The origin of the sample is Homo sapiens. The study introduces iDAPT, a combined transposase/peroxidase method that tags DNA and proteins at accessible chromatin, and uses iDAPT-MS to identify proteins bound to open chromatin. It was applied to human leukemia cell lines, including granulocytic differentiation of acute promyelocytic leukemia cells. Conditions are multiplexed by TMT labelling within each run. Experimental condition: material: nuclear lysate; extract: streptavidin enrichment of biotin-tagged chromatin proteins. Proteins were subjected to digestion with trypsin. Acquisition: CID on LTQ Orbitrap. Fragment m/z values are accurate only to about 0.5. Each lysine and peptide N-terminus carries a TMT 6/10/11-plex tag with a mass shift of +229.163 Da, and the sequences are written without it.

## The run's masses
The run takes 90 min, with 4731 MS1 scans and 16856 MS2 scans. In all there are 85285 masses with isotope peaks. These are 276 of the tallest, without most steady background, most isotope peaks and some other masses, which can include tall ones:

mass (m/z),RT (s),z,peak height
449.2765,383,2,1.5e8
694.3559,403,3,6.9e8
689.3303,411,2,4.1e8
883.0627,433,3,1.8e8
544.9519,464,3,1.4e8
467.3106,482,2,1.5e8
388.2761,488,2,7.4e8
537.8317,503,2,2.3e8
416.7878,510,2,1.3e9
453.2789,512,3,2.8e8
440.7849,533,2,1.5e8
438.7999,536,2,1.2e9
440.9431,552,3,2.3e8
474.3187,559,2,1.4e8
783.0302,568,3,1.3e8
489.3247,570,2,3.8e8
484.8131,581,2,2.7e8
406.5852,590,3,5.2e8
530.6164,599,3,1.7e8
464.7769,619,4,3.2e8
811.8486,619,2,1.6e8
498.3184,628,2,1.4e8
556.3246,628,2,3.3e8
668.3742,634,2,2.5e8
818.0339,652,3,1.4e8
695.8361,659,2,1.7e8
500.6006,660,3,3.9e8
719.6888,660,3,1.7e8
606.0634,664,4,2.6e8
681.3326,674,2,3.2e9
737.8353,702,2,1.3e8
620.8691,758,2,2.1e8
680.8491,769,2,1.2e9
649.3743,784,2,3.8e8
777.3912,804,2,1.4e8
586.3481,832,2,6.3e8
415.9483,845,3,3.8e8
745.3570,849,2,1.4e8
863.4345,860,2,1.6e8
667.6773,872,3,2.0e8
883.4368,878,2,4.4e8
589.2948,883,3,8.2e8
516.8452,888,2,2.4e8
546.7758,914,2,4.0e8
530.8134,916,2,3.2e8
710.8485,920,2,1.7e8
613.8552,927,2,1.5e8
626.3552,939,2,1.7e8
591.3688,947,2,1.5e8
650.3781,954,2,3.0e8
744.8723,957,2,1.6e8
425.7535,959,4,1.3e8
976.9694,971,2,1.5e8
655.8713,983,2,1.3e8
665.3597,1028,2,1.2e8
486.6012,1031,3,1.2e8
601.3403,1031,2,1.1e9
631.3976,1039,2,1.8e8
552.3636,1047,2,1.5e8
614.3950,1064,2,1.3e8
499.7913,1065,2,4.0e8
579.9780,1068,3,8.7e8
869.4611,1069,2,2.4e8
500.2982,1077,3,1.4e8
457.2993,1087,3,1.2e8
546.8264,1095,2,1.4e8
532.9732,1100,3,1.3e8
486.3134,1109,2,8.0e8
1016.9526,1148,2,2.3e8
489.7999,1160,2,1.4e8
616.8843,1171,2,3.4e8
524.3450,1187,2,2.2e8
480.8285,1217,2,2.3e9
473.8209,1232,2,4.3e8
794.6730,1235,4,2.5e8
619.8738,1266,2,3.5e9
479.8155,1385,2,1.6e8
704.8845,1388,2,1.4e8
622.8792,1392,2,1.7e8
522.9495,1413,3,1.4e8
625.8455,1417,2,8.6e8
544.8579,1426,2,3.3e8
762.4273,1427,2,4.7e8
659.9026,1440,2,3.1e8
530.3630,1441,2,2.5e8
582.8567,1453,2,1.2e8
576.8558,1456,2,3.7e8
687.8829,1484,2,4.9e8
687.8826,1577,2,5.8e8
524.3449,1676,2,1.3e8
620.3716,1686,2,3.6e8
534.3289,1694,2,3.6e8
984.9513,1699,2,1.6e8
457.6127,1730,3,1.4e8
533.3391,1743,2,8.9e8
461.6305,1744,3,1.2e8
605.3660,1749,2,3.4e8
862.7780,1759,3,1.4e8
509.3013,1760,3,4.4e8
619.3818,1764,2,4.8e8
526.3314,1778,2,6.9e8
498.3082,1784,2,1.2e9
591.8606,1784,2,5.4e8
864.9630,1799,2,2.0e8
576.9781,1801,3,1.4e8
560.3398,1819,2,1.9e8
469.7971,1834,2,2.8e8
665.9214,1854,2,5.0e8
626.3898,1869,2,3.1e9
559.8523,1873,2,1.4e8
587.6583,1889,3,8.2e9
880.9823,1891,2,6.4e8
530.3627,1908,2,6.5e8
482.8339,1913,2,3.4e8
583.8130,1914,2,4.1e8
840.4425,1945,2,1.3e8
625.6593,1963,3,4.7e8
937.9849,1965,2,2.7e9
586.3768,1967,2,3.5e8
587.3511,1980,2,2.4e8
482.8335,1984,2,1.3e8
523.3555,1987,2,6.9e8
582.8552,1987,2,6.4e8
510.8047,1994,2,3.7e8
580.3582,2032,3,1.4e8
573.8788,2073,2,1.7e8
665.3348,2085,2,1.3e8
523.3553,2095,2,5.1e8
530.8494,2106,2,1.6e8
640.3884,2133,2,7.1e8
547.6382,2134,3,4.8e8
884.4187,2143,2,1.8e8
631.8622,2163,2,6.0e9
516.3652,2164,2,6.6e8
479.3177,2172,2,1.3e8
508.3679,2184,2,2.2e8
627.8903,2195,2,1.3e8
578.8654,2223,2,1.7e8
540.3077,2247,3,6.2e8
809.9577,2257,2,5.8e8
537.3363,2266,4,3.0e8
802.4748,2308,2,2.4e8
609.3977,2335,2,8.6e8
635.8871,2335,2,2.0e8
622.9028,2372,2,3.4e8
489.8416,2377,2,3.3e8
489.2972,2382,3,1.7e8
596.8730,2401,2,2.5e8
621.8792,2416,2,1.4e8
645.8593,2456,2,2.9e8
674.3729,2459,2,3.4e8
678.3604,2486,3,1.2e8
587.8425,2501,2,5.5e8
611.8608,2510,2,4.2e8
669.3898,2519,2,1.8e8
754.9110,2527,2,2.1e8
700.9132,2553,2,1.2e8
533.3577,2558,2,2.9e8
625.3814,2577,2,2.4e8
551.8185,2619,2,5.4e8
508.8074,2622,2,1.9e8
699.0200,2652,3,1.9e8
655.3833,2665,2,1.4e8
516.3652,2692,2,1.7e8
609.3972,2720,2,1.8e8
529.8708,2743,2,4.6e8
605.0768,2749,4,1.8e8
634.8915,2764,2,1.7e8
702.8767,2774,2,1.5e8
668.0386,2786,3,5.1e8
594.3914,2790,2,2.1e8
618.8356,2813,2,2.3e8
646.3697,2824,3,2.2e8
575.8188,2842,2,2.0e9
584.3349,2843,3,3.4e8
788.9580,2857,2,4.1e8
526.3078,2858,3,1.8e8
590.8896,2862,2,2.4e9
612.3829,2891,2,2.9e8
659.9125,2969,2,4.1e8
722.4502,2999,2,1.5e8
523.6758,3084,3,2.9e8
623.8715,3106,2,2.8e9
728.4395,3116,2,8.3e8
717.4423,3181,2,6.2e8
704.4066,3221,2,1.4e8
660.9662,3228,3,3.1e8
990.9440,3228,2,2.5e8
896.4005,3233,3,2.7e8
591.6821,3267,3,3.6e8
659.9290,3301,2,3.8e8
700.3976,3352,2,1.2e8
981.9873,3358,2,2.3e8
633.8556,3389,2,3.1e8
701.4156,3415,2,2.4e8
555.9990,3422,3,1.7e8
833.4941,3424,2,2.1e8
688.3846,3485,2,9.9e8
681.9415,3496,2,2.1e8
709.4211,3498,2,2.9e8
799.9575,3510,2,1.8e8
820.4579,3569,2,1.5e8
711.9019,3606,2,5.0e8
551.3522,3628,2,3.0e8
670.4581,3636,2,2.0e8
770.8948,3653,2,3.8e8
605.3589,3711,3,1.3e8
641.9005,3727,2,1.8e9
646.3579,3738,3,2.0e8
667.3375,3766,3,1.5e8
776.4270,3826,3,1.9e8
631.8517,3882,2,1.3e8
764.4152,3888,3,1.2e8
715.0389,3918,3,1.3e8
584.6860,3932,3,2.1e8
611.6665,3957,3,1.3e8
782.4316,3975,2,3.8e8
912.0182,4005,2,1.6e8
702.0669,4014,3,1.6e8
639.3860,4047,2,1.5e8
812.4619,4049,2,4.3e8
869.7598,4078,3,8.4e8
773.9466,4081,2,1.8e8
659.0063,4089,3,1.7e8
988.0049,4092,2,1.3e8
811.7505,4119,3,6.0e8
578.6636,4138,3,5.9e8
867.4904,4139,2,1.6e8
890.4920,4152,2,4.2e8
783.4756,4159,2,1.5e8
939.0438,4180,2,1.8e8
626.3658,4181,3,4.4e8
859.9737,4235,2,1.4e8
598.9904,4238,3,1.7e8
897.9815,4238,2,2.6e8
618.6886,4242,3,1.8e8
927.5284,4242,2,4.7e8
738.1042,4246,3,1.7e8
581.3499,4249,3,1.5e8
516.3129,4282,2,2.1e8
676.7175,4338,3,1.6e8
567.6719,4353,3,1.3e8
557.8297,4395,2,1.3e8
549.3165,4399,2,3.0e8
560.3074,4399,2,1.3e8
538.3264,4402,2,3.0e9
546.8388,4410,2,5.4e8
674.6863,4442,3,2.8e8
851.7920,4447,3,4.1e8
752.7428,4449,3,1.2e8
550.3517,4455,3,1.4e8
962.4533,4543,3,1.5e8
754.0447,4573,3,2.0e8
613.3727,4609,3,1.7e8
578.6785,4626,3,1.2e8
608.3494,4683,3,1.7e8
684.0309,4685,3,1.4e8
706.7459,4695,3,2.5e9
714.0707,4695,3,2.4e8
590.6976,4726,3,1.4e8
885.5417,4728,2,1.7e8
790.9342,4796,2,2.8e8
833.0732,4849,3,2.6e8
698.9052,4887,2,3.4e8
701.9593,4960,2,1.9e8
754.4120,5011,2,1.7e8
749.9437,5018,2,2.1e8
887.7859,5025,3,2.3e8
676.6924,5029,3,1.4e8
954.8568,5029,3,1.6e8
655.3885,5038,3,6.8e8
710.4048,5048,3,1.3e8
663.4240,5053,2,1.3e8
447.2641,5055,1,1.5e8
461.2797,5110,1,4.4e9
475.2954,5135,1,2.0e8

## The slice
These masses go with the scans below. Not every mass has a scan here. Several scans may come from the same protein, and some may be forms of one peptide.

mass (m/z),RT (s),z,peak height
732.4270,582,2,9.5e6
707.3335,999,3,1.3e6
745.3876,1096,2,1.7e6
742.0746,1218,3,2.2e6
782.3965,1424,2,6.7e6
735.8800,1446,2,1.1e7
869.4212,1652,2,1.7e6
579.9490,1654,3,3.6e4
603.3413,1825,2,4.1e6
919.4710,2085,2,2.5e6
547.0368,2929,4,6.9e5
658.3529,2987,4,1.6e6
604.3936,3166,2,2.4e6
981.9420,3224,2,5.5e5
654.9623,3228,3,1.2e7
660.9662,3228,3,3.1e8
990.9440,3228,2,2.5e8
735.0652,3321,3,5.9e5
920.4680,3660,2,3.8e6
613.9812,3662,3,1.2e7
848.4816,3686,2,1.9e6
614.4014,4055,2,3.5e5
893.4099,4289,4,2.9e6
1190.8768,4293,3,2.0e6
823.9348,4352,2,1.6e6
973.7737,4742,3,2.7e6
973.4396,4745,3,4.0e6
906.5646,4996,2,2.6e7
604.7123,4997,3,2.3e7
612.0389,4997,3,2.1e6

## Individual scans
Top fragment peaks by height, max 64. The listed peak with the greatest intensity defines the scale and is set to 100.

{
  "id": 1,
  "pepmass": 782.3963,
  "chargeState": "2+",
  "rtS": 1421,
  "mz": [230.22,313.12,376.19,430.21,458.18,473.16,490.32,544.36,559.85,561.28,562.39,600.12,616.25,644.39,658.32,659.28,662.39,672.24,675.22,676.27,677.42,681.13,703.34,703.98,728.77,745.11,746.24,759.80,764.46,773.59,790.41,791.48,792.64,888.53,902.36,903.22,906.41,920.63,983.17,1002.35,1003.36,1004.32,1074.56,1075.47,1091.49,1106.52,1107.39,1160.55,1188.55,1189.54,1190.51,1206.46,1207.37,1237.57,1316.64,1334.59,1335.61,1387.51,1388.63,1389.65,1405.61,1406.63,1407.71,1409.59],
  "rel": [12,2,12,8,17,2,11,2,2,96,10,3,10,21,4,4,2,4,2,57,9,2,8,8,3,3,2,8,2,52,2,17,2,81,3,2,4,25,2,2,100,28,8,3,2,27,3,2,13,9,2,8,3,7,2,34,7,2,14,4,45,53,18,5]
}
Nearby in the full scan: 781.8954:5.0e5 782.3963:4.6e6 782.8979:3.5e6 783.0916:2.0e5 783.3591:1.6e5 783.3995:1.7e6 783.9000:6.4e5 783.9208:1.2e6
Suggested sequence: PMWEDDANK
Confidence: 99%
Not ruled out: n/a
Matched peaks:
- 1003.36: b6
- 561.28: y3
- 888.53: b5
- 676.27: y4
- 773.59: precursor-H2O^2
- 1004.32: b6 M+1
- 1106.52: y7
- 920.63: y6
- 644.39: b3
- 791.48: y5
- 458.18: b2
- 1188.55: b8
- 376.19: y1
- 490.32: y2
- 562.39: y3 M+1
- 616.25: a3
- 1189.54: b8 M+1
- 677.42: y4 M+1
- 1074.56: b7
- 430.21: a2
- 1237.57: y8
- 658.32: y4-H2O
- 902.36: y6-H2O
- 1107.39: y7 M+1
- 1075.47: b7 M+1
- 792.64: y5 M+1
- 544.36: y3-NH3

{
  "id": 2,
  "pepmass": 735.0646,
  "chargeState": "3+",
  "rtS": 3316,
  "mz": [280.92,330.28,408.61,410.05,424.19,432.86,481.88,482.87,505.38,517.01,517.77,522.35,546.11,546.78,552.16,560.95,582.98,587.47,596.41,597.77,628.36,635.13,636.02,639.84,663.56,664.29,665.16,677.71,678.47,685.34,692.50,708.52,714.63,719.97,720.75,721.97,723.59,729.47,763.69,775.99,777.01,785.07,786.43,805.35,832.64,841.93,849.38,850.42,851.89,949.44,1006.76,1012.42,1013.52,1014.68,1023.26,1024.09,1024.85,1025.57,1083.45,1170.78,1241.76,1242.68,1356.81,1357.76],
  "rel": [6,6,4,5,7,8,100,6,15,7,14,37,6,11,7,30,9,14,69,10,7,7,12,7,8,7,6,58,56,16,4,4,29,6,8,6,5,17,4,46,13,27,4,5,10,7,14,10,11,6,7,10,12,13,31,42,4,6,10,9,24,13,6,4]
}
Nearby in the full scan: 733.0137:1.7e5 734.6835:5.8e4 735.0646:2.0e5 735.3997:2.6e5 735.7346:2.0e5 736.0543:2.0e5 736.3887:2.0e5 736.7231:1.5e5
Suggested sequence: KMEDASAYLTLPSYR
Confidence: 99%
Not ruled out: n/a
Matched peaks:
- 481.88: b4^2
- 596.41: b7^2
- 677.71: b8^2
- 775.99: b10-H2O^2
- 522.35: y4
- 560.95: b6^2
- 785.07: b10^2
- 1241.76: y11
- 729.47: precursor-H2O^3
- 505.38: y4-NH3
- 849.38: y7
- 587.47: b1
- 517.77: b5^2
- 1242.68: y11 M+1
- 1012.42: y8
- 850.42: y7 M+1
- 832.64: b11-H2O^2 or y7-NH3
- 1083.45: y9
- 1170.78: y10
- 1356.81: y12
- 1357.76: y12 M+1

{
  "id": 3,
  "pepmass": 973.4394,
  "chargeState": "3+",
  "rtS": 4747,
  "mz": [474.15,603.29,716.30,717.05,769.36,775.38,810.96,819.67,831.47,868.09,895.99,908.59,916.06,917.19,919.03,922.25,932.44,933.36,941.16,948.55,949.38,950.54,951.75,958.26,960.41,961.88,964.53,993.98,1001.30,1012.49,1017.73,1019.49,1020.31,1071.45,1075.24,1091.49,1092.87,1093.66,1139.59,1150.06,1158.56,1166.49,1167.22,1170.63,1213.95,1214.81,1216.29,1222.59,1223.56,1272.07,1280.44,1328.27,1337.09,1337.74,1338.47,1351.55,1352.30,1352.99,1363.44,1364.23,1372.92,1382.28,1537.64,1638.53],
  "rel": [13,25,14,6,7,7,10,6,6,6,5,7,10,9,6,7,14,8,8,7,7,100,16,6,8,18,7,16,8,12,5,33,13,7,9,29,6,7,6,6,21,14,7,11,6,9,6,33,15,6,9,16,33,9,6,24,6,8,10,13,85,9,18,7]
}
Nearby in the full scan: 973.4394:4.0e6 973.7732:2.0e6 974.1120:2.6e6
Suggested sequence: TLEEEEMMEGETNFSSEIEDLAR
Confidence: 99%
Not ruled out: n/a
Matched peaks:
- 950.54: b14^2
- 1372.92: b22^2
- 1019.49: y9
- 1222.59: b8
- 1337.09: b21^2
- 1091.49: b7
- 603.29: y5
- 1351.55: b9
- 1158.56: b18^2
- 1537.64: b11
- 993.98: b15^2
- 1328.27: b21-H2O^2
- 1223.56: b8 M+1
- 716.30: y6
- 932.44: y8
- 1166.49: y10
- 474.15: y4
- 1020.31: y9 M+1
- 810.96: b12-H2O^2
- 1280.44: b20^2
- 960.41: b6
- 933.36: y8 M+1
- 769.36: b11^2
- 775.38: y14-H2O^2
- 831.47: b5

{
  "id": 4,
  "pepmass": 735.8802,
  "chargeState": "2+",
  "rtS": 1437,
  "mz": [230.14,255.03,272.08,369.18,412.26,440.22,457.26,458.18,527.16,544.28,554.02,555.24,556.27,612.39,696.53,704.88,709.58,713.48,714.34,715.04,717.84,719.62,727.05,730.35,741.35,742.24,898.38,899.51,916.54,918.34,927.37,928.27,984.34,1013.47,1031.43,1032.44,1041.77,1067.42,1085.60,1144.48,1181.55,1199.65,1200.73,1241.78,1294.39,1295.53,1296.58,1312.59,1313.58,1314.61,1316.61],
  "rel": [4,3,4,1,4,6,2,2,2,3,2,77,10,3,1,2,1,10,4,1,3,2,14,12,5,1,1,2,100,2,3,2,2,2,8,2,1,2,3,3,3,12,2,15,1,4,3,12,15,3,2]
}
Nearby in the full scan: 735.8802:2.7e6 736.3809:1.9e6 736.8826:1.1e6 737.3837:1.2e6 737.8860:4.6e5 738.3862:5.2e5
Suggested sequence: PLDGEWGTNPR
Confidence: 99%
Not ruled out: n/a
Matched peaks:
- 916.54: y8
- 555.24: b3
- 727.05: precursor-H2O^2
- 1199.65: b9
- 730.35: y6
- 556.27: b3 M+1
- 1031.43: y9
- 440.22: b2
- 741.35: b5
- 272.08: y2
- 412.26: a2
- 255.03: y2-NH3
- 927.37: b6
- 1296.58: b10
- 1181.55: b9-H2O
- 544.28: y5
- 1144.48: y10
- 612.39: b4
- 1085.60: b8
- 1032.44: y9 M+1
- 1200.73: b9 M+1
- 928.27: b6 M+1
- 742.24: b5 M+1
- 898.38: y8-H2O

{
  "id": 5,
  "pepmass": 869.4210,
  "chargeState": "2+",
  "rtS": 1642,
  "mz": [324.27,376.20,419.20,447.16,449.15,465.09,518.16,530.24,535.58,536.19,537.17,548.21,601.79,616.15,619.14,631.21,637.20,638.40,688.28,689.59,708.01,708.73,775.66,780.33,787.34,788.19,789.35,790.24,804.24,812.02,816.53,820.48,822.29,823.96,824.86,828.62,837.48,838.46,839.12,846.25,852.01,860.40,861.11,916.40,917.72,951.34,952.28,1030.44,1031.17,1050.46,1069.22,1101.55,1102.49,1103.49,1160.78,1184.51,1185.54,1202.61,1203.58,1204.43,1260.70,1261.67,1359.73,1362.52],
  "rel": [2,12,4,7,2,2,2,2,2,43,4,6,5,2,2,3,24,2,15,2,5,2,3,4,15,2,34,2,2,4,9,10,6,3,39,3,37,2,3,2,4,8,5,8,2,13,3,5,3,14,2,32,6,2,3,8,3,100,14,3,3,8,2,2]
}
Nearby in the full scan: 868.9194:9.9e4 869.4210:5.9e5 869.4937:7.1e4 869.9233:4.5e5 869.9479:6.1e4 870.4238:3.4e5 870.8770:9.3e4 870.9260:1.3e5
Suggested sequence: EETVVENATPDYAA
Confidence: 99%
Not ruled out: n/a
Matched peaks:
- 1202.61: b9
- 536.19: y5
- 1101.55: b8
- 637.20: y6
- 787.34: b5
- 688.28: b4
- 1203.58: b9 M+1
- 1050.46: y10
- 951.34: y9
- 916.40: b6
- 1184.51: b9-H2O
- 860.40: precursor-H2O^2
- 822.29: y8
- 1102.49: b8 M+1
- 1030.44: b7
- 537.17: y5 M+1
- 952.28: y9 M+1
- 518.16: y5-H2O
- 788.19: b5 M+1
- 1362.52: y13-NH3
- 638.40: y6 M+1

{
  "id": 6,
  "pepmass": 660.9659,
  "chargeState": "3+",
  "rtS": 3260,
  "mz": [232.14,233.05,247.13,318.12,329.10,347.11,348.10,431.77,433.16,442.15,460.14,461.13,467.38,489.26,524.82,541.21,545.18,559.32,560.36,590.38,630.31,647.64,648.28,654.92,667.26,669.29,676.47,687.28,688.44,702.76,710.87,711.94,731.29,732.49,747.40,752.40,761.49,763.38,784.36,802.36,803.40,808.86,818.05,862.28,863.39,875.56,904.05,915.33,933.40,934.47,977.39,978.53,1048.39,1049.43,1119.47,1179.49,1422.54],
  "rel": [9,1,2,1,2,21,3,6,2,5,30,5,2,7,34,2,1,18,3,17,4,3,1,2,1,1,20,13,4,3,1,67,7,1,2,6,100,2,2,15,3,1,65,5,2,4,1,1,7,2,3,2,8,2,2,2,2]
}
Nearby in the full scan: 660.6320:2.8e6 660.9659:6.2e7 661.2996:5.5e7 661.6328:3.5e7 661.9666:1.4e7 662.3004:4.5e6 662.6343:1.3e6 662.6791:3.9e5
Suggested sequence: DAEDAMDAMDGAVLDGR
Confidence: 99%
Not ruled out: n/a
Matched peaks:
- 761.49: b13^2
- 711.94: b12^2
- 818.05: b14^2
- 524.82: b8^2
- 460.14: y4
- 347.11: y3
- 676.47: b11^2
- 559.32: y5
- 590.38: b9^2
- 802.36: y8
- 687.28: y7
- 232.14: y2
- 1048.39: b8
- 933.40: y9
- 731.29: b5
- 489.26: b7^2
- 431.77: b6^2
- 752.40: b13-H2O^2
- 461.13: y4 M+1
- 442.15: y4-H2O
- 862.28: b6
- 630.31: y6
- 875.56: b15^2
- 688.44: y7 M+1
- 977.39: b7
- 803.40: y8 M+1
- 702.76: b12-H2O^2
- 647.64: b10^2
- 1049.43: b8 M+1
- 541.21: y5-H2O
- 467.38: y9^2
- 863.39: b6 M+1
- 934.47: y9 M+1
- 978.53: b7 M+1
- 1422.54: b12
- 1179.49: b9
- 1119.47: y11
- 545.18: b3

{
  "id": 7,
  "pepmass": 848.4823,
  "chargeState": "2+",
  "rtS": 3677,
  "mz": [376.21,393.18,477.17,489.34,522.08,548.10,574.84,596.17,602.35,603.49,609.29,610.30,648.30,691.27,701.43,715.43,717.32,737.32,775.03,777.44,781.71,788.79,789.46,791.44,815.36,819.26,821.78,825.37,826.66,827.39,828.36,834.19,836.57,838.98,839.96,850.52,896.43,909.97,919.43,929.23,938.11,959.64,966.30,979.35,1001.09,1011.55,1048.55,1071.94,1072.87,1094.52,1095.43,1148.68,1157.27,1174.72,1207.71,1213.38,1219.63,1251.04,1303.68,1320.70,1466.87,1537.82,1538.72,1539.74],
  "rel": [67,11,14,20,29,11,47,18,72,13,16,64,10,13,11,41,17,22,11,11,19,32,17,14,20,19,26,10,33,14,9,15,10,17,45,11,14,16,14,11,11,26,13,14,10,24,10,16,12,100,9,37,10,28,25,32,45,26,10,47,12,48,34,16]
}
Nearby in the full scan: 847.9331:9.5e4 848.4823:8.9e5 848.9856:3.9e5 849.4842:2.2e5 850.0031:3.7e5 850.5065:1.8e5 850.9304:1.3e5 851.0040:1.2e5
Suggested sequence: YESQIEDLIK
Confidence: 99%
Not ruled out: n/a
Matched peaks:
- 1094.52: b7
- 602.35: y3
- 376.21: y1
- 1320.70: b9
- 1174.72: y8
- 959.64: y6
- 1207.71: b8
- 737.32: b4
- 489.34: y2
- 717.32: y4
- 609.29: b3
- 979.35: b6
- 603.49: y3 M+1
- 850.52: b5
- 393.18: b1
- 1303.68: y9
- 1095.43: b7 M+1

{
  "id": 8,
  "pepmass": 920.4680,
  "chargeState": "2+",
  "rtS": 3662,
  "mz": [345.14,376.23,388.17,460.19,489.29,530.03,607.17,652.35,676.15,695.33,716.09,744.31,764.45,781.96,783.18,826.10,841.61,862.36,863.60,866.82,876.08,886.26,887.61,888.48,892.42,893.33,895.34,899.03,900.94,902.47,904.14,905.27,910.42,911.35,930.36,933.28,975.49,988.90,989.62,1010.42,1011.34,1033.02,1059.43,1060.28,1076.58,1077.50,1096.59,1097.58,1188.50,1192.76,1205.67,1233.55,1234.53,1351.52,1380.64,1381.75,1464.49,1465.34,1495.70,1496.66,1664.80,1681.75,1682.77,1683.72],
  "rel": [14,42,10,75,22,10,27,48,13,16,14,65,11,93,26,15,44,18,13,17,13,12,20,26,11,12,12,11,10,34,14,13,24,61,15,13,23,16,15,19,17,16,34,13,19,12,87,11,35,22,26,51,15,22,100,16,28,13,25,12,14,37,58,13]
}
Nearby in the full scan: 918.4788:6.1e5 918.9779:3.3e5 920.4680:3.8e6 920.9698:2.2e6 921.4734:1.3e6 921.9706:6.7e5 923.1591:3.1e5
Suggested sequence: DDFHWEEYLK
Confidence: 99%
Not ruled out: n/a
Matched peaks:
- 1380.64: y8
- 1096.59: y6
- 460.19: b2
- 744.31: b4
- 911.35: precursor-H2O^2
- 1233.55: y7
- 652.35: y3
- 376.23: y1
- 1188.50: b7
- 1059.43: b6
- 1464.49: b9
- 607.17: b3
- 1495.70: y9
- 910.42: y5
- 489.29: y2
- 1351.52: b8
- 1381.75: y8 M+1
- 1234.53: y7 M+1
- 930.36: b5
- 345.14: b1
- 1465.34: b9 M+1
- 1060.28: b6 M+1
- 1496.66: y9 M+1
- 764.45: y4-NH3
- 892.42: y5-H2O
- 1097.58: y6 M+1

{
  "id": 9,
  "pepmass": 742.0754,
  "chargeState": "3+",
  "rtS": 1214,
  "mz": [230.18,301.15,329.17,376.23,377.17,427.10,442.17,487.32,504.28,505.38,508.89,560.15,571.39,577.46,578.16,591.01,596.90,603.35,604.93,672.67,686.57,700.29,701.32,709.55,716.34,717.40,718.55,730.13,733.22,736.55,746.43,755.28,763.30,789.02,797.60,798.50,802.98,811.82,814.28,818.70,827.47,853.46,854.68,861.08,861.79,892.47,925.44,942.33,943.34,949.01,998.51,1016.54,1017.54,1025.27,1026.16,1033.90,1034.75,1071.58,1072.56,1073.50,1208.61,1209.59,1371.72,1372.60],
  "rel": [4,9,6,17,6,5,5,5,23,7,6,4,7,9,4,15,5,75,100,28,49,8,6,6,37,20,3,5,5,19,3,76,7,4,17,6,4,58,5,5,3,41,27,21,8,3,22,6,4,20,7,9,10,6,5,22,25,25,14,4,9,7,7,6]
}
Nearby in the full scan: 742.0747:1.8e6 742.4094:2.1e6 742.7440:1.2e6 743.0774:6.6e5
Suggested sequence: VLEENQEHYHIVQK
Confidence: 99%
Not ruled out: n/a
Matched peaks:
- 604.93: b8^2
- 755.28: b10^2
- 603.35: y3
- 811.82: b11^2
- 686.57: b9^2
- 853.46: y5
- 716.34: y4
- 1071.58: b7
- 504.28: y2
- 925.44: b6-NH3 or b13^2
- 861.08: b12^2
- 717.40: y4 M+1
- 376.23: y1
- 1072.56: b7 M+1
- 1208.61: b8
- 301.15: a1
- 1016.54: y6
- 577.46: y7^2
- 700.29: b4
- 1371.72: b9
- 1209.59: b8 M+1
- 505.38: y2 M+1
- 571.39: b3
- 998.51: y6-H2O
- 329.17: b1
- 942.33: b6
- 1372.60: b9 M+1
- 377.17: y1 M+1
- 442.17: b2
- 814.28: b5
- 487.32: y2-NH3
- 943.34: b6 M+1
- 827.47: y11^2

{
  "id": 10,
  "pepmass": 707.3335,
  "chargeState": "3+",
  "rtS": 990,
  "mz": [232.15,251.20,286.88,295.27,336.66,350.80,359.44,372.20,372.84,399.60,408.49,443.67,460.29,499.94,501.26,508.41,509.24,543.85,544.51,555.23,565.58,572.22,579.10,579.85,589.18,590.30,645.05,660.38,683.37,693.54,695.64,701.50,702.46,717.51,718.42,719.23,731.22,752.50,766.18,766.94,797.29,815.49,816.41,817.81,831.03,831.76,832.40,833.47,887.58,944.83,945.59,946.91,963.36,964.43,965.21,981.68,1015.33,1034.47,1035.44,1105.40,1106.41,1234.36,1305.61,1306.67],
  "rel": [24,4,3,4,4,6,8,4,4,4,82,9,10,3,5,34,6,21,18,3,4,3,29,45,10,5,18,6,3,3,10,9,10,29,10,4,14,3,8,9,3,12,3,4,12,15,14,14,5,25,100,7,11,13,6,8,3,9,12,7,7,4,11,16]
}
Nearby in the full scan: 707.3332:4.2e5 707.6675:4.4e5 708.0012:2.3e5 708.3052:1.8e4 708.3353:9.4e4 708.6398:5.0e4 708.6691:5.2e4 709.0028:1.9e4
Suggested sequence: RDAQDAEAAMDGAELDGR
Confidence: 99%
Not ruled out: n/a
Matched peaks:
- 408.49: b5^2
- 508.41: b7^2
- 717.51: y7
- 944.83: b16^2
- 232.15: y2
- 543.85: b8^2
- 645.05: b10^2
- 832.40: y8
- 731.22: b12^2
- 964.43: b17-H2O^2
- 831.03: b14^2
- 815.49: b5
- 963.36: y9
- 1305.61: y13
- 589.18: y5
- 460.29: y4
- 718.42: y7 M+1
- 1034.47: y10
- 443.67: b6^2
- 701.50: precursor-H2O^3
- 359.44: y7^2
- 1105.40: y11
- 660.38: y6
- 350.80: b4^2
- 887.58: b15^2
- 501.26: b2
- 590.30: y5 M+1
- 295.27: y5^2
- 1234.36: y12
- 251.20: b2^2
- 1015.33: b7
- 555.23: b3-NH3
- 683.37: b4-NH3
- 816.41: b5 M+1
- 286.88: b3^2

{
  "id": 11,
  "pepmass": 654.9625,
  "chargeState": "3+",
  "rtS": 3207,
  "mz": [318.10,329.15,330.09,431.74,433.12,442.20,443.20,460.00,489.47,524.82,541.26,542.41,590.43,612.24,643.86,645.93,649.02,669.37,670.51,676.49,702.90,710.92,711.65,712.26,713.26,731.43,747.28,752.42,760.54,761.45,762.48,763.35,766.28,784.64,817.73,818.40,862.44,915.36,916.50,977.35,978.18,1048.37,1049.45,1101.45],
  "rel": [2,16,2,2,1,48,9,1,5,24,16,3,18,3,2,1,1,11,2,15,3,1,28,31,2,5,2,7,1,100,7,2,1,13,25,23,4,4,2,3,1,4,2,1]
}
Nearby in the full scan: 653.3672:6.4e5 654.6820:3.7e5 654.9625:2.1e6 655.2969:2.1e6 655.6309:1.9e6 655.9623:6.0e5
Compared with scan 6, this peptide measures about 18.01 Da lighter. The peaks in common include that scan's b7, b8, b8^2, b9^2, b11^2, b12^2, b13^2 and b14^2. Shifted by that mass: that scan's y3 to 329.15, y4 to 442.20, y5 to 541.26, y6 to 612.24, y7 to 669.37.
Suggested sequence: DAEDAMDAMDGAVLD(-18.01)GR
Confidence: 85%
Not ruled out: n/a
Matched peaks:
- 761.45: b13^2
- 442.20: y4
- 712.26: b12^2
- 817.73: b14^2
- 524.82: b8^2
- 590.43: b9^2
- 541.26: y5
- 329.15: y3
- 676.49: b11^2
- 669.37: y7
- 443.20: y4 M+1
- 752.42: b13-H2O^2
- 731.43: b5
- 862.44: b6
- 915.36: y9
- 1048.37: b8
- 612.24: y6
- 702.90: b12-H2O^2
- 977.35: b7
- 542.41: y5 M+1
- 670.51: y7 M+1
- 1049.45: b8 M+1
- 916.50: y9 M+1
- 978.18: b7 M+1
- 1101.45: y11

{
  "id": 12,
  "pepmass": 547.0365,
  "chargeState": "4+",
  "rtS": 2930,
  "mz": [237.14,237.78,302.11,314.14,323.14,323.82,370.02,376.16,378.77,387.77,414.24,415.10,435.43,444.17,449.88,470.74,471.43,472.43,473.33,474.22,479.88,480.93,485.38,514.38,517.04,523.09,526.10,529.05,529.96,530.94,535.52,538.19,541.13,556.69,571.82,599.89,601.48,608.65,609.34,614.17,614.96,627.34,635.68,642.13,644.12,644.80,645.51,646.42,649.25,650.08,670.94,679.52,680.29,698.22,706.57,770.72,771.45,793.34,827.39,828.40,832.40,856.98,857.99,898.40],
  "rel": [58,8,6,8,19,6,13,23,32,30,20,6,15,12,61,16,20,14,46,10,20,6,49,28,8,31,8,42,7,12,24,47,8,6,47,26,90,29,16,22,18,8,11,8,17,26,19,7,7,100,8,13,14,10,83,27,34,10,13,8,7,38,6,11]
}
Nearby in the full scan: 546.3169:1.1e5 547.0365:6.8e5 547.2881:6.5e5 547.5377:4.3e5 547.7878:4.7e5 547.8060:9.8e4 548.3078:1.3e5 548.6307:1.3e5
Suggested sequence: ELEPEAAEEALEN(+0.98)GPK
Confidence: 95%
Not ruled out: n/a
Matched peaks:
- 650.08: b10^2
- 601.48: b3
- 706.57: b11^2
- 473.33: y2
- 856.98: b14^2
- 387.77: y5^2
- 644.80: y10^2
- 376.16: y1
- 614.17: b9^2
- 479.88: y7^2
- 323.14: y4^2
- 645.51: y4
- 680.29: b4-H2O or y11^2
- 827.39: b5
- 444.17: a2 or y6^2
- 898.40: b6
- 793.34: y13^2
- 474.22: y2 M+1
- 627.34: y4-H2O
- 646.42: y4 M+1

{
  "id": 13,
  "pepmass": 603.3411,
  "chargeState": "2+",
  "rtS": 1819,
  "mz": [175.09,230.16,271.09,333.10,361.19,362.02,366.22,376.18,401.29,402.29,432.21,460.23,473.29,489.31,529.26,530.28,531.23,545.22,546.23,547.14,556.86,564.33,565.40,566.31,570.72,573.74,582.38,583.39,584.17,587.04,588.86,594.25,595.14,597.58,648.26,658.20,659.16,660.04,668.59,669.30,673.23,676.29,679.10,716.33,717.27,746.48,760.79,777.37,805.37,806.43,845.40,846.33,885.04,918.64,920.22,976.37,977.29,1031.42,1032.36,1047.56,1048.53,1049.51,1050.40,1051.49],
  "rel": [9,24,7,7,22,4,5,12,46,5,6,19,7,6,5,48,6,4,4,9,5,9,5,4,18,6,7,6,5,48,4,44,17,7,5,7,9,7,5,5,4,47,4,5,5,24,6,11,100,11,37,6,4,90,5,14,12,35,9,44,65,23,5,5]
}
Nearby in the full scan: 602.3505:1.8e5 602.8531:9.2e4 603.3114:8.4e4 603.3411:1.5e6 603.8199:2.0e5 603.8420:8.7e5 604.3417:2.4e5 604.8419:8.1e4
Suggested sequence: MVSEELIR
Confidence: 99%
Not ruled out: n/a
Matched peaks:
- 805.37: b5
- 918.64: b6
- 530.28: y4
- 676.29: b4
- 401.29: y3
- 594.25: precursor-H2O^2
- 845.40: y7
- 1031.42: b7
- 746.48: y6
- 361.19: b1
- 460.23: b2
- 806.43: b5 M+1
- 777.37: a5
- 547.14: b3
- 175.09: y1
- 1032.36: b7 M+1
- 271.09: y2-NH3
- 333.10: a1
- 846.33: y7 M+1
- 432.21: a2
- 531.23: y4 M+1
- 529.26: b3-H2O
- 402.29: y3 M+1
- 362.02: b1 M+1

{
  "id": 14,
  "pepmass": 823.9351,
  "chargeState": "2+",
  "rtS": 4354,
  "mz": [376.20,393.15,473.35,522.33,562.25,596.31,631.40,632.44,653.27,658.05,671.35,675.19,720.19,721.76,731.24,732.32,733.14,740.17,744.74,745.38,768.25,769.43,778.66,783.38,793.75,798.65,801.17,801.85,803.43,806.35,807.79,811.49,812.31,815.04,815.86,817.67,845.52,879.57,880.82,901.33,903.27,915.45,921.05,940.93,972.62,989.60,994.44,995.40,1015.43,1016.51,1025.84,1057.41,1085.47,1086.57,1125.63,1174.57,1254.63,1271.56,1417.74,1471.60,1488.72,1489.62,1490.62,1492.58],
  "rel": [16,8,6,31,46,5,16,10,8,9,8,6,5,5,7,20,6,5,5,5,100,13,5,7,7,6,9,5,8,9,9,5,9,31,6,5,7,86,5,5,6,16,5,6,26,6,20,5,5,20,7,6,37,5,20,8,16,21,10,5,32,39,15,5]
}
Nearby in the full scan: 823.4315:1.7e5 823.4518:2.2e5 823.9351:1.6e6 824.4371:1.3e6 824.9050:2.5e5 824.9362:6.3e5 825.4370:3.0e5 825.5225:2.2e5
Suggested sequence: YEMDFGIWK
Confidence: 99%
Not ruled out: n/a
Matched peaks:
- 768.25: b4
- 879.57: y5
- 562.25: y2
- 1085.47: b7
- 522.33: b2
- 815.04: precursor-H2O^2
- 972.62: b6
- 1271.56: b8
- 732.32: y4
- 1125.63: y7
- 994.44: y6
- 1254.63: y8
- 376.20: y1
- 915.45: b5
- 769.43: b4 M+1
- 653.27: b3
- 393.15: b1
- 1057.41: a7
- 733.14: y4 M+1
- 995.40: y6 M+1
- 1086.57: b7 M+1

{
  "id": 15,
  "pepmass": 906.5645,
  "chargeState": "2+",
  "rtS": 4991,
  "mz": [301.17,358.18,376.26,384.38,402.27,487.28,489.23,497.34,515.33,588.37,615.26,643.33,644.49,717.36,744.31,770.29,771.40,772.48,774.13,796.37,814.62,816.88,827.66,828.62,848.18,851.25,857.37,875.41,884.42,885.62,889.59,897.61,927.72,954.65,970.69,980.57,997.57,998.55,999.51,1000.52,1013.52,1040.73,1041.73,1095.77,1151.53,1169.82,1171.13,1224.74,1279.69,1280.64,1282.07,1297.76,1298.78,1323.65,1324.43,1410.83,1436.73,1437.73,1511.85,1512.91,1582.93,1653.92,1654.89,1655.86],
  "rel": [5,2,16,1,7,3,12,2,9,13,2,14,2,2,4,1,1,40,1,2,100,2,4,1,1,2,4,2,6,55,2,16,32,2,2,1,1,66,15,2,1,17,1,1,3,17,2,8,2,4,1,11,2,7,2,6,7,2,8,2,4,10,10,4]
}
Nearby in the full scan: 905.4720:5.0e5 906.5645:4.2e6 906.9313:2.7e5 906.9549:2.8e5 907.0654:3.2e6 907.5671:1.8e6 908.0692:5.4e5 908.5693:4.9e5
Suggested sequence: ATLQEILPEVLK
Confidence: 99%
Not ruled out: n/a
Matched peaks:
- 814.62: y5
- 998.55: b7
- 885.62: b6
- 772.48: b5
- 927.72: y6
- 1040.73: y7
- 1169.82: y8
- 376.26: y1
- 897.61: precursor-H2O^2
- 999.51: b7 M+1
- 643.33: b4
- 588.37: y3
- 489.23: y2
- 1297.76: y9
- 515.33: b3
- 1511.85: y11
- 1224.74: b9
- 402.27: b2
- 1323.65: b10
- 1436.73: b11
- 1410.83: y10
- 301.17: b1
- 1280.64: y9-NH3
- 857.37: a6
- 744.31: a5
- 1151.53: y8-H2O
- 487.28: a3
- 970.69: a7
- 644.49: b4 M+1
- 1437.73: b11 M+1
- 1279.69: y9-H2O
- 1298.78: y9 M+1
- 358.18: y1-H2O
- 615.26: a4
- 1512.91: y11 M+1
- 1041.73: y7 M+1

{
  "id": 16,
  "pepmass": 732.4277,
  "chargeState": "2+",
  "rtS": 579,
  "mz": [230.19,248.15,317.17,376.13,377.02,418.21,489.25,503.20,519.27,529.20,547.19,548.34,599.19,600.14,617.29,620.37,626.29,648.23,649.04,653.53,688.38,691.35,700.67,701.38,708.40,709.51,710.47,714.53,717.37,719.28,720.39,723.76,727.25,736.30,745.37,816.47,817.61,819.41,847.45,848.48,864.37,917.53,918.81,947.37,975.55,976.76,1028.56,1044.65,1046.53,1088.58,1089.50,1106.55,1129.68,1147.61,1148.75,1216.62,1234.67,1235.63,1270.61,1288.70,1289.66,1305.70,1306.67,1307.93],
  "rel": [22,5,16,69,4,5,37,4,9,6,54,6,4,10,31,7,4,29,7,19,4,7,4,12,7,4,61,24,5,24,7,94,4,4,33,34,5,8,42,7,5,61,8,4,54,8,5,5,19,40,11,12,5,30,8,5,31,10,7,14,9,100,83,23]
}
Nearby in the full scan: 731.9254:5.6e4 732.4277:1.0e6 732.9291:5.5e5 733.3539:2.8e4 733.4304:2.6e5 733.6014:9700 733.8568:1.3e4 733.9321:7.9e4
Suggested sequence: STETAQQLK
Confidence: 99%
Not ruled out: n/a
Matched peaks:
- 723.76: precursor-H2O^2
- 376.13: y1
- 917.53: y6
- 547.19: b3
- 975.55: b7
- 847.45: b6
- 1088.58: b8
- 489.25: y2
- 816.47: y5
- 745.37: y4
- 617.29: y3
- 1147.61: y8
- 648.23: b4
- 719.28: b5
- 1046.53: y7
- 317.17: b1
- 701.38: b5-H2O
- 1089.50: b8 M+1
- 519.27: a3
- 819.41: a6
- 1148.75: y8 M+1
- 848.48: b6 M+1
- 691.35: a5
- 649.04: b4 M+1
- 620.37: a4
- 720.39: b5 M+1
- 529.20: b3-H2O
- 548.34: b3 M+1
- 1129.68: y8-H2O
- 1028.56: y7-H2O
- 418.21: b2
- 817.61: y5 M+1
- 377.02: y1 M+1
- 947.37: a7

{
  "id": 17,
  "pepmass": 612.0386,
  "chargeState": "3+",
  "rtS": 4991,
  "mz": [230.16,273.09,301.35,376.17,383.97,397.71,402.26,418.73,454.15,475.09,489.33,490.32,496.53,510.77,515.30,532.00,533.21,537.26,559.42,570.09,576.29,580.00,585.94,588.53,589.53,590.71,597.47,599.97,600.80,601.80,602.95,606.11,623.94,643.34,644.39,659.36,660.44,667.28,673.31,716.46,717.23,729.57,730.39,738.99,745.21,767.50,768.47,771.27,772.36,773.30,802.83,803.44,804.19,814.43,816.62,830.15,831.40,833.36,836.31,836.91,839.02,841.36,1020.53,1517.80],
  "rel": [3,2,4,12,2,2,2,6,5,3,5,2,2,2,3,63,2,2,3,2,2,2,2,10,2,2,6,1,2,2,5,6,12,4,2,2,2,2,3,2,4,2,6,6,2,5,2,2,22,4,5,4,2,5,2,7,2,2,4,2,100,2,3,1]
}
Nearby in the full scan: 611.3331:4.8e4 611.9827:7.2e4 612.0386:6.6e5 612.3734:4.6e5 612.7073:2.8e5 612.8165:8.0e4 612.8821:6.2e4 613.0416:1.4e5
Suggested sequence: none found

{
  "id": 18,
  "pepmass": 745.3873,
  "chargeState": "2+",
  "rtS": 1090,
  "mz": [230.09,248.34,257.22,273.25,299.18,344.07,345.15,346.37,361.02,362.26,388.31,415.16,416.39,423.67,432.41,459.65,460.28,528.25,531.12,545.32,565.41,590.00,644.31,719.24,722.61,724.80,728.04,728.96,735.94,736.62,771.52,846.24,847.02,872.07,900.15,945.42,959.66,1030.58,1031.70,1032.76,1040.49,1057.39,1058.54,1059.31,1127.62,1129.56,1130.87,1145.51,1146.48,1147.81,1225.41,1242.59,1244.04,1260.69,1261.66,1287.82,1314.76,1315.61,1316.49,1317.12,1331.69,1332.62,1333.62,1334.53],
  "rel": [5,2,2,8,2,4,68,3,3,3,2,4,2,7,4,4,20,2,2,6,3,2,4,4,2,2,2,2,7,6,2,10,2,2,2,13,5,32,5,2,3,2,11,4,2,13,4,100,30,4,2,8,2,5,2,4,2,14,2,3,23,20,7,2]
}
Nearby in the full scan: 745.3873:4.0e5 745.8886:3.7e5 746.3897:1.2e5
Suggested sequence: N(+0.98)DASEVVLAGER
Confidence: 99%
Not ruled out: n/a
Matched peaks:
- 1145.51: y11
- 345.15: b1
- 1030.58: y10
- 1146.48: y11 M+1
- 460.28: b2
- 1315.61: b11
- 945.42: b7
- 1129.56: b9
- 1058.54: b8
- 846.24: b6
- 545.32: y5
- 1031.70: y10 M+1
- 719.24: a5
- 644.31: y6
- 415.16: y4-NH3
- 344.07: y3-NH3
- 1040.49: b8-H2O
- 361.02: y3
- 1316.49: b11 M+1
- 1127.62: y11-H2O
- 531.12: b3
- 528.25: y5-NH3

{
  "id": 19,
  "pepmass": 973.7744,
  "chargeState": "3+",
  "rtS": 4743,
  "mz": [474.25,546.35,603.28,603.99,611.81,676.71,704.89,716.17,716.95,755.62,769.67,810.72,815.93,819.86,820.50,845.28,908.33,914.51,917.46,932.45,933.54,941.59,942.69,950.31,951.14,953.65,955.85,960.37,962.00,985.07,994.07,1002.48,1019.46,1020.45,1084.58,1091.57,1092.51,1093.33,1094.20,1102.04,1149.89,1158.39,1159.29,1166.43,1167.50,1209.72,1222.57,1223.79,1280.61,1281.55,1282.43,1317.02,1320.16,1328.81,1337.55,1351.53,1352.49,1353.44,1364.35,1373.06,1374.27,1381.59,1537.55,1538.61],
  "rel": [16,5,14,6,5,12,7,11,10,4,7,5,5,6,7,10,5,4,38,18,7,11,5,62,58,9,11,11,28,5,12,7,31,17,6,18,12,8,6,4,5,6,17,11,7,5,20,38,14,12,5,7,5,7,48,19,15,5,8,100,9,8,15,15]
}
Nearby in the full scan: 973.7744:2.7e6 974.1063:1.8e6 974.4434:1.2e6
Suggested sequence: TLEEEEMMEGETNFSSEIEDLAR as its M+1 isotope
Confidence: 99%
Not ruled out: n/a
Matched peaks:
- 1373.06: b22^2
- 950.31: b14^2
- 1337.55: b21^2
- 1019.46: y9
- 1222.57: b8
- 1351.53: b9
- 1091.57: b7
- 932.45: y8
- 1020.45: y9 M+1
- 474.25: y4
- 1537.55: b11
- 1538.61: b11 M+1
- 1352.49: b9 M+1
- 1280.61: y11
- 603.28: y5
- 1281.55: y11 M+1
- 994.07: b15^2
- 1092.51: b7 M+1
- 960.37: b6
- 1166.43: y10
- 941.59: b14-H2O^2
- 845.28: y7
- 1381.59: y12
- 1002.48: y9-NH3
- 933.54: y8 M+1
- 1167.50: y10 M+1
- 819.86: b12^2
- 985.07: b15-H2O^2
- 1102.04: b17^2

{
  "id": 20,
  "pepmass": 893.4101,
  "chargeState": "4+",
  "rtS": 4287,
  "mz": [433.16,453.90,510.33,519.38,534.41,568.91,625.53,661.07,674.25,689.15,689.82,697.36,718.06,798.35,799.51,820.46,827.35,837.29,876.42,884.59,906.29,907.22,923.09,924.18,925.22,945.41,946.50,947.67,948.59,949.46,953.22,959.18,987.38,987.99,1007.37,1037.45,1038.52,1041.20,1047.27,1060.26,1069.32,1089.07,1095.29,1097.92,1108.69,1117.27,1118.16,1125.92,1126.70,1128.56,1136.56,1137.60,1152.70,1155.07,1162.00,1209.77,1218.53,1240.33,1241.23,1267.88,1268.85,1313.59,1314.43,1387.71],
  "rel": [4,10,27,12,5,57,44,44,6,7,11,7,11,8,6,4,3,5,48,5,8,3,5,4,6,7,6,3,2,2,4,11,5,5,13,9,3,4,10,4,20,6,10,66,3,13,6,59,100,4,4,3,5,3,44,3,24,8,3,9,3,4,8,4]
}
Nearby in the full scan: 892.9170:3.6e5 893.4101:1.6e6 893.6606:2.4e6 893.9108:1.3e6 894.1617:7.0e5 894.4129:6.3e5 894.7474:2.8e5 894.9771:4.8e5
Suggested sequence: SNDGAYSLVLAGGYEDDVDHGNFFTYTGSGGR
Confidence: 99%
Not ruled out: n/a
Matched peaks:
- 1097.92: y20^2
- 1125.92: y21^2
- 568.91: b9^2
- 625.53: b10^2
- 661.07: b11^2
- 1218.53: y23^2
- 1069.32: y19^2
- 1117.27: y21-H2O^2 or y21-NH3^2
- 519.38: b8^2
- 718.06: b13^2
- 1267.88: y24^2
- 1037.45: b8
- 798.35: y8
- 1240.33: b22^2
- 945.41: y9
- 697.36: y7
- 674.25: b5
- 946.50: y9 M+1
- 987.38: y18^2
- 837.29: b6
- 923.09: y17^2
- 534.41: y6
- 1313.59: b23^2
- 820.46: b6-NH3
- 1136.56: b9
- 433.16: y5
- 1038.52: b8 M+1
- 1137.60: b9 M+1

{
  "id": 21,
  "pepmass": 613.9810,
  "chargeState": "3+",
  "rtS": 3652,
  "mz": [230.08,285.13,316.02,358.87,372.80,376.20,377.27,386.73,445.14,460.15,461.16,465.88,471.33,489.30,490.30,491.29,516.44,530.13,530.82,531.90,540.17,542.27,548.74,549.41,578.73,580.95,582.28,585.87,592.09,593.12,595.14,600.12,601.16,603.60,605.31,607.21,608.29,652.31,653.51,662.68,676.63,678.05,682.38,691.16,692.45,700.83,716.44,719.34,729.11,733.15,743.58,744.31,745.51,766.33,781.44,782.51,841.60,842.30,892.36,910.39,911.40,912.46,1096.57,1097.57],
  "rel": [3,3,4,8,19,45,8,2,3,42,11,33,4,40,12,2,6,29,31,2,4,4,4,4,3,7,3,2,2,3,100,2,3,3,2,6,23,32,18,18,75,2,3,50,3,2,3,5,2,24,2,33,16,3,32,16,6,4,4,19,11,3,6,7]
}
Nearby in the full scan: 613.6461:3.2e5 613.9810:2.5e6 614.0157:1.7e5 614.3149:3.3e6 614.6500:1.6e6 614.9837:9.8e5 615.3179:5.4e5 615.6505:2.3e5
The same neutral mass as scan 8, at another charge and at about the same time. Shared peaks include scan 8's b2, b3, b4, y1, y2, y3, y5 and y6.
Suggested sequence: DDFHWEEYLK
Confidence: 99%
Not ruled out: n/a
Matched peaks:
- 595.14: b7^2
- 676.63: b8^2
- 691.16: y8^2
- 376.20: y1
- 460.15: b2
- 489.30: y2
- 744.31: b4
- 465.88: b5^2
- 652.31: y3
- 781.44: y4
- 530.13: b6^2
- 733.15: b9^2
- 910.39: y5
- 372.80: b4^2
- 653.51: y3 M+1
- 782.51: y4 M+1
- 490.30: y2 M+1
- 911.40: y5 M+1
- 461.16: b2 M+1
- 377.27: y1 M+1
- 1096.57: y6
- 607.21: b3
- 471.33: y2-H2O
- 548.74: y6^2

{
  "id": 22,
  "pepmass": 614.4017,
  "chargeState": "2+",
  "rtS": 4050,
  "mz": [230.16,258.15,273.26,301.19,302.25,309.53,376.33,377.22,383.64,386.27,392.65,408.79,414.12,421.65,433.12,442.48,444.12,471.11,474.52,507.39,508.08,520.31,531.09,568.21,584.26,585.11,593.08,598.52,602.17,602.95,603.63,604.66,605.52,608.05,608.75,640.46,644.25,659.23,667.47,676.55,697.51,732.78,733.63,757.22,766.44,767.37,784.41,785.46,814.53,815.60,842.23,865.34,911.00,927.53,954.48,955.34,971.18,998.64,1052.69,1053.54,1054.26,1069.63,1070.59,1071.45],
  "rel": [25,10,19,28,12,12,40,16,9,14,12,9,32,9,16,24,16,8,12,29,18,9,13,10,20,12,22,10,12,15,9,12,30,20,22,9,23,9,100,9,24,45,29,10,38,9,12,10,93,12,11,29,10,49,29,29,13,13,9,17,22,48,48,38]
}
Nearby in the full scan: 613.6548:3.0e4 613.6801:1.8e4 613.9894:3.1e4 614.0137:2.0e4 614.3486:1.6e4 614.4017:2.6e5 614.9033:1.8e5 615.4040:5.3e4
Suggested sequence: ALGLLSVAVR
Confidence: 99%
Not ruled out: n/a
Matched peaks:
- 814.53: y8
- 927.53: y9
- 766.44: b6-H2O
- 414.12: b2
- 605.52: precursor-H2O^2
- 954.48: b8
- 301.19: b1
- 697.51: b5
- 644.25: y6
- 584.26: b4
- 273.26: a1
- 1053.54: b9
- 444.12: y4
- 386.27: a2
- 531.09: y5
- 815.60: y8 M+1
- 784.41: b6
- 767.37: b6-H2O M+1
- 471.11: b3

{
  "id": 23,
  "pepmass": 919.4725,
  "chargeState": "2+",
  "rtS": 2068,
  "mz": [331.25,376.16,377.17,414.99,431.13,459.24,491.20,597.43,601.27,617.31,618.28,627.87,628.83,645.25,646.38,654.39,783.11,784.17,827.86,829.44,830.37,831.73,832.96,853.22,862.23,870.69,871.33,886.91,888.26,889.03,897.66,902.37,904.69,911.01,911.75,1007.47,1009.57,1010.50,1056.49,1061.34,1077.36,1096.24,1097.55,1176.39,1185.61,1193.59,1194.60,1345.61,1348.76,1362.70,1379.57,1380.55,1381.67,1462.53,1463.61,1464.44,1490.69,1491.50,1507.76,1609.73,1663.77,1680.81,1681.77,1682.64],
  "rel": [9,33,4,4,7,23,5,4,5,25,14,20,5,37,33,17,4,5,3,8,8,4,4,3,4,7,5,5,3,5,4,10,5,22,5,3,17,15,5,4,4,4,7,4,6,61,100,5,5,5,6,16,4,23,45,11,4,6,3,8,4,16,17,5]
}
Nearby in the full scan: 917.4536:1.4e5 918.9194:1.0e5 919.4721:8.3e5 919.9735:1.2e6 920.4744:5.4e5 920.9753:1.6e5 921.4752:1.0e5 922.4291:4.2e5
Suggested sequence: TQWPSPEEYDK
Confidence: 99%
Not ruled out: n/a
Matched peaks:
- 1193.59: y8
- 645.25: b3
- 376.16: y1
- 617.31: a3
- 459.24: b2
- 1462.53: b10
- 654.39: y3
- 1009.57: y6
- 331.25: b1
- 829.44: b5
- 1379.57: y9
- 491.20: y2
- 1362.70: y9-NH3
- 377.17: y1 M+1
- 597.43: y8^2
- 1490.69: y10-NH3
- 1507.76: y10

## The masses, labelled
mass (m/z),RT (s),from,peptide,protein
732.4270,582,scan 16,STETAQQLK,NELFA
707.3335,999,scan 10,RDAQDAEAAMDGAELDGR,SRSF8
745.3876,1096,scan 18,N(+0.98)DASEVVLAGER,UHRF1
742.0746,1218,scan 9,VLEENQEHYHIVQK,NUP107
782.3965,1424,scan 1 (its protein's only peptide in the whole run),PMWEDDANK,EIF4E2 (rests on one peptide)
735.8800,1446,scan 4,PLDGEWGTNPR,PHIP
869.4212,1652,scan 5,EETVVENATPDYAA,NELFA
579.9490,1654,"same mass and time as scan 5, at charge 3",EETVVENATPDYAA,NELFA
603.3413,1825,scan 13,MVSEELIR,MTOR
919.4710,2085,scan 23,TQWPSPEEYDK,ZHX1
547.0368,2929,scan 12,ELEPEAAEEALEN(+0.98)GPK,ACBD3
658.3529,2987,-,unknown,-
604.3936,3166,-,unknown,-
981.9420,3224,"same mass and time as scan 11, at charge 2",DAEDAMDAMDGAVLD(-18.01)GR,SRSF2
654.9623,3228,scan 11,DAEDAMDAMDGAVLD(-18.01)GR,SRSF2
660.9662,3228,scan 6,DAEDAMDAMDGAVLDGR,SRSF2
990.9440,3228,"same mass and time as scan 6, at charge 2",DAEDAMDAMDGAVLDGR,SRSF2
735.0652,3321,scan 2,KMEDASAYLTLPSYR,DOCK2
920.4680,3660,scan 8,DDFHWEEYLK,SCML2
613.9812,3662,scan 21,DDFHWEEYLK,SCML2
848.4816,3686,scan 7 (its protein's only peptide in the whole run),YESQIEDLIK,KIAA1586 (rests on one peptide)
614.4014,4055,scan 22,ALGLLSVAVR,MTOR
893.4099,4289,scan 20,SNDGAYSLVLAGGYEDDVDHGNFFTYTGSGGR,UHRF1
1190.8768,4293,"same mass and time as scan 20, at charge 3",SNDGAYSLVLAGGYEDDVDHGNFFTYTGSGGR,UHRF1
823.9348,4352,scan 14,YEMDFGIWK,NUP107
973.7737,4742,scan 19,TLEEEEMMEGETNFSSEIEDLAR as its M+1 isotope,MIER1
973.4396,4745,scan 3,TLEEEEMMEGETNFSSEIEDLAR,MIER1
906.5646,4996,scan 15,ATLQEILPEVLK,MYBBP1A
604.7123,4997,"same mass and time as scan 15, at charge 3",ATLQEILPEVLK,MYBBP1A
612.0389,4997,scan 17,unknown,-

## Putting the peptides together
- Scans 5 and 16: 2 peptides of Negative elongation factor A (NELFA, Q9H3P2). These scans cover residues 182-190 and 289-302 of its 528 residues.
- Scans 9 and 14: 2 peptides of Nuclear pore complex protein Nup107 (NUP107, P57740). These scans cover residues 504-517 and 795-803 of its 925 residues.
- Scans 13 and 22: 2 peptides of Serine/threonine-protein kinase mTOR (MTOR, P42345). These scans cover residues 436-445 and 2011-2018 of its 2549 residues.
- Scans 18 and 20: 2 peptides of E3 ubiquitin-protein ligase UHRF1 (UHRF1, Q96T88). These scans cover residues 365-376 and 453-484 of its 793 residues.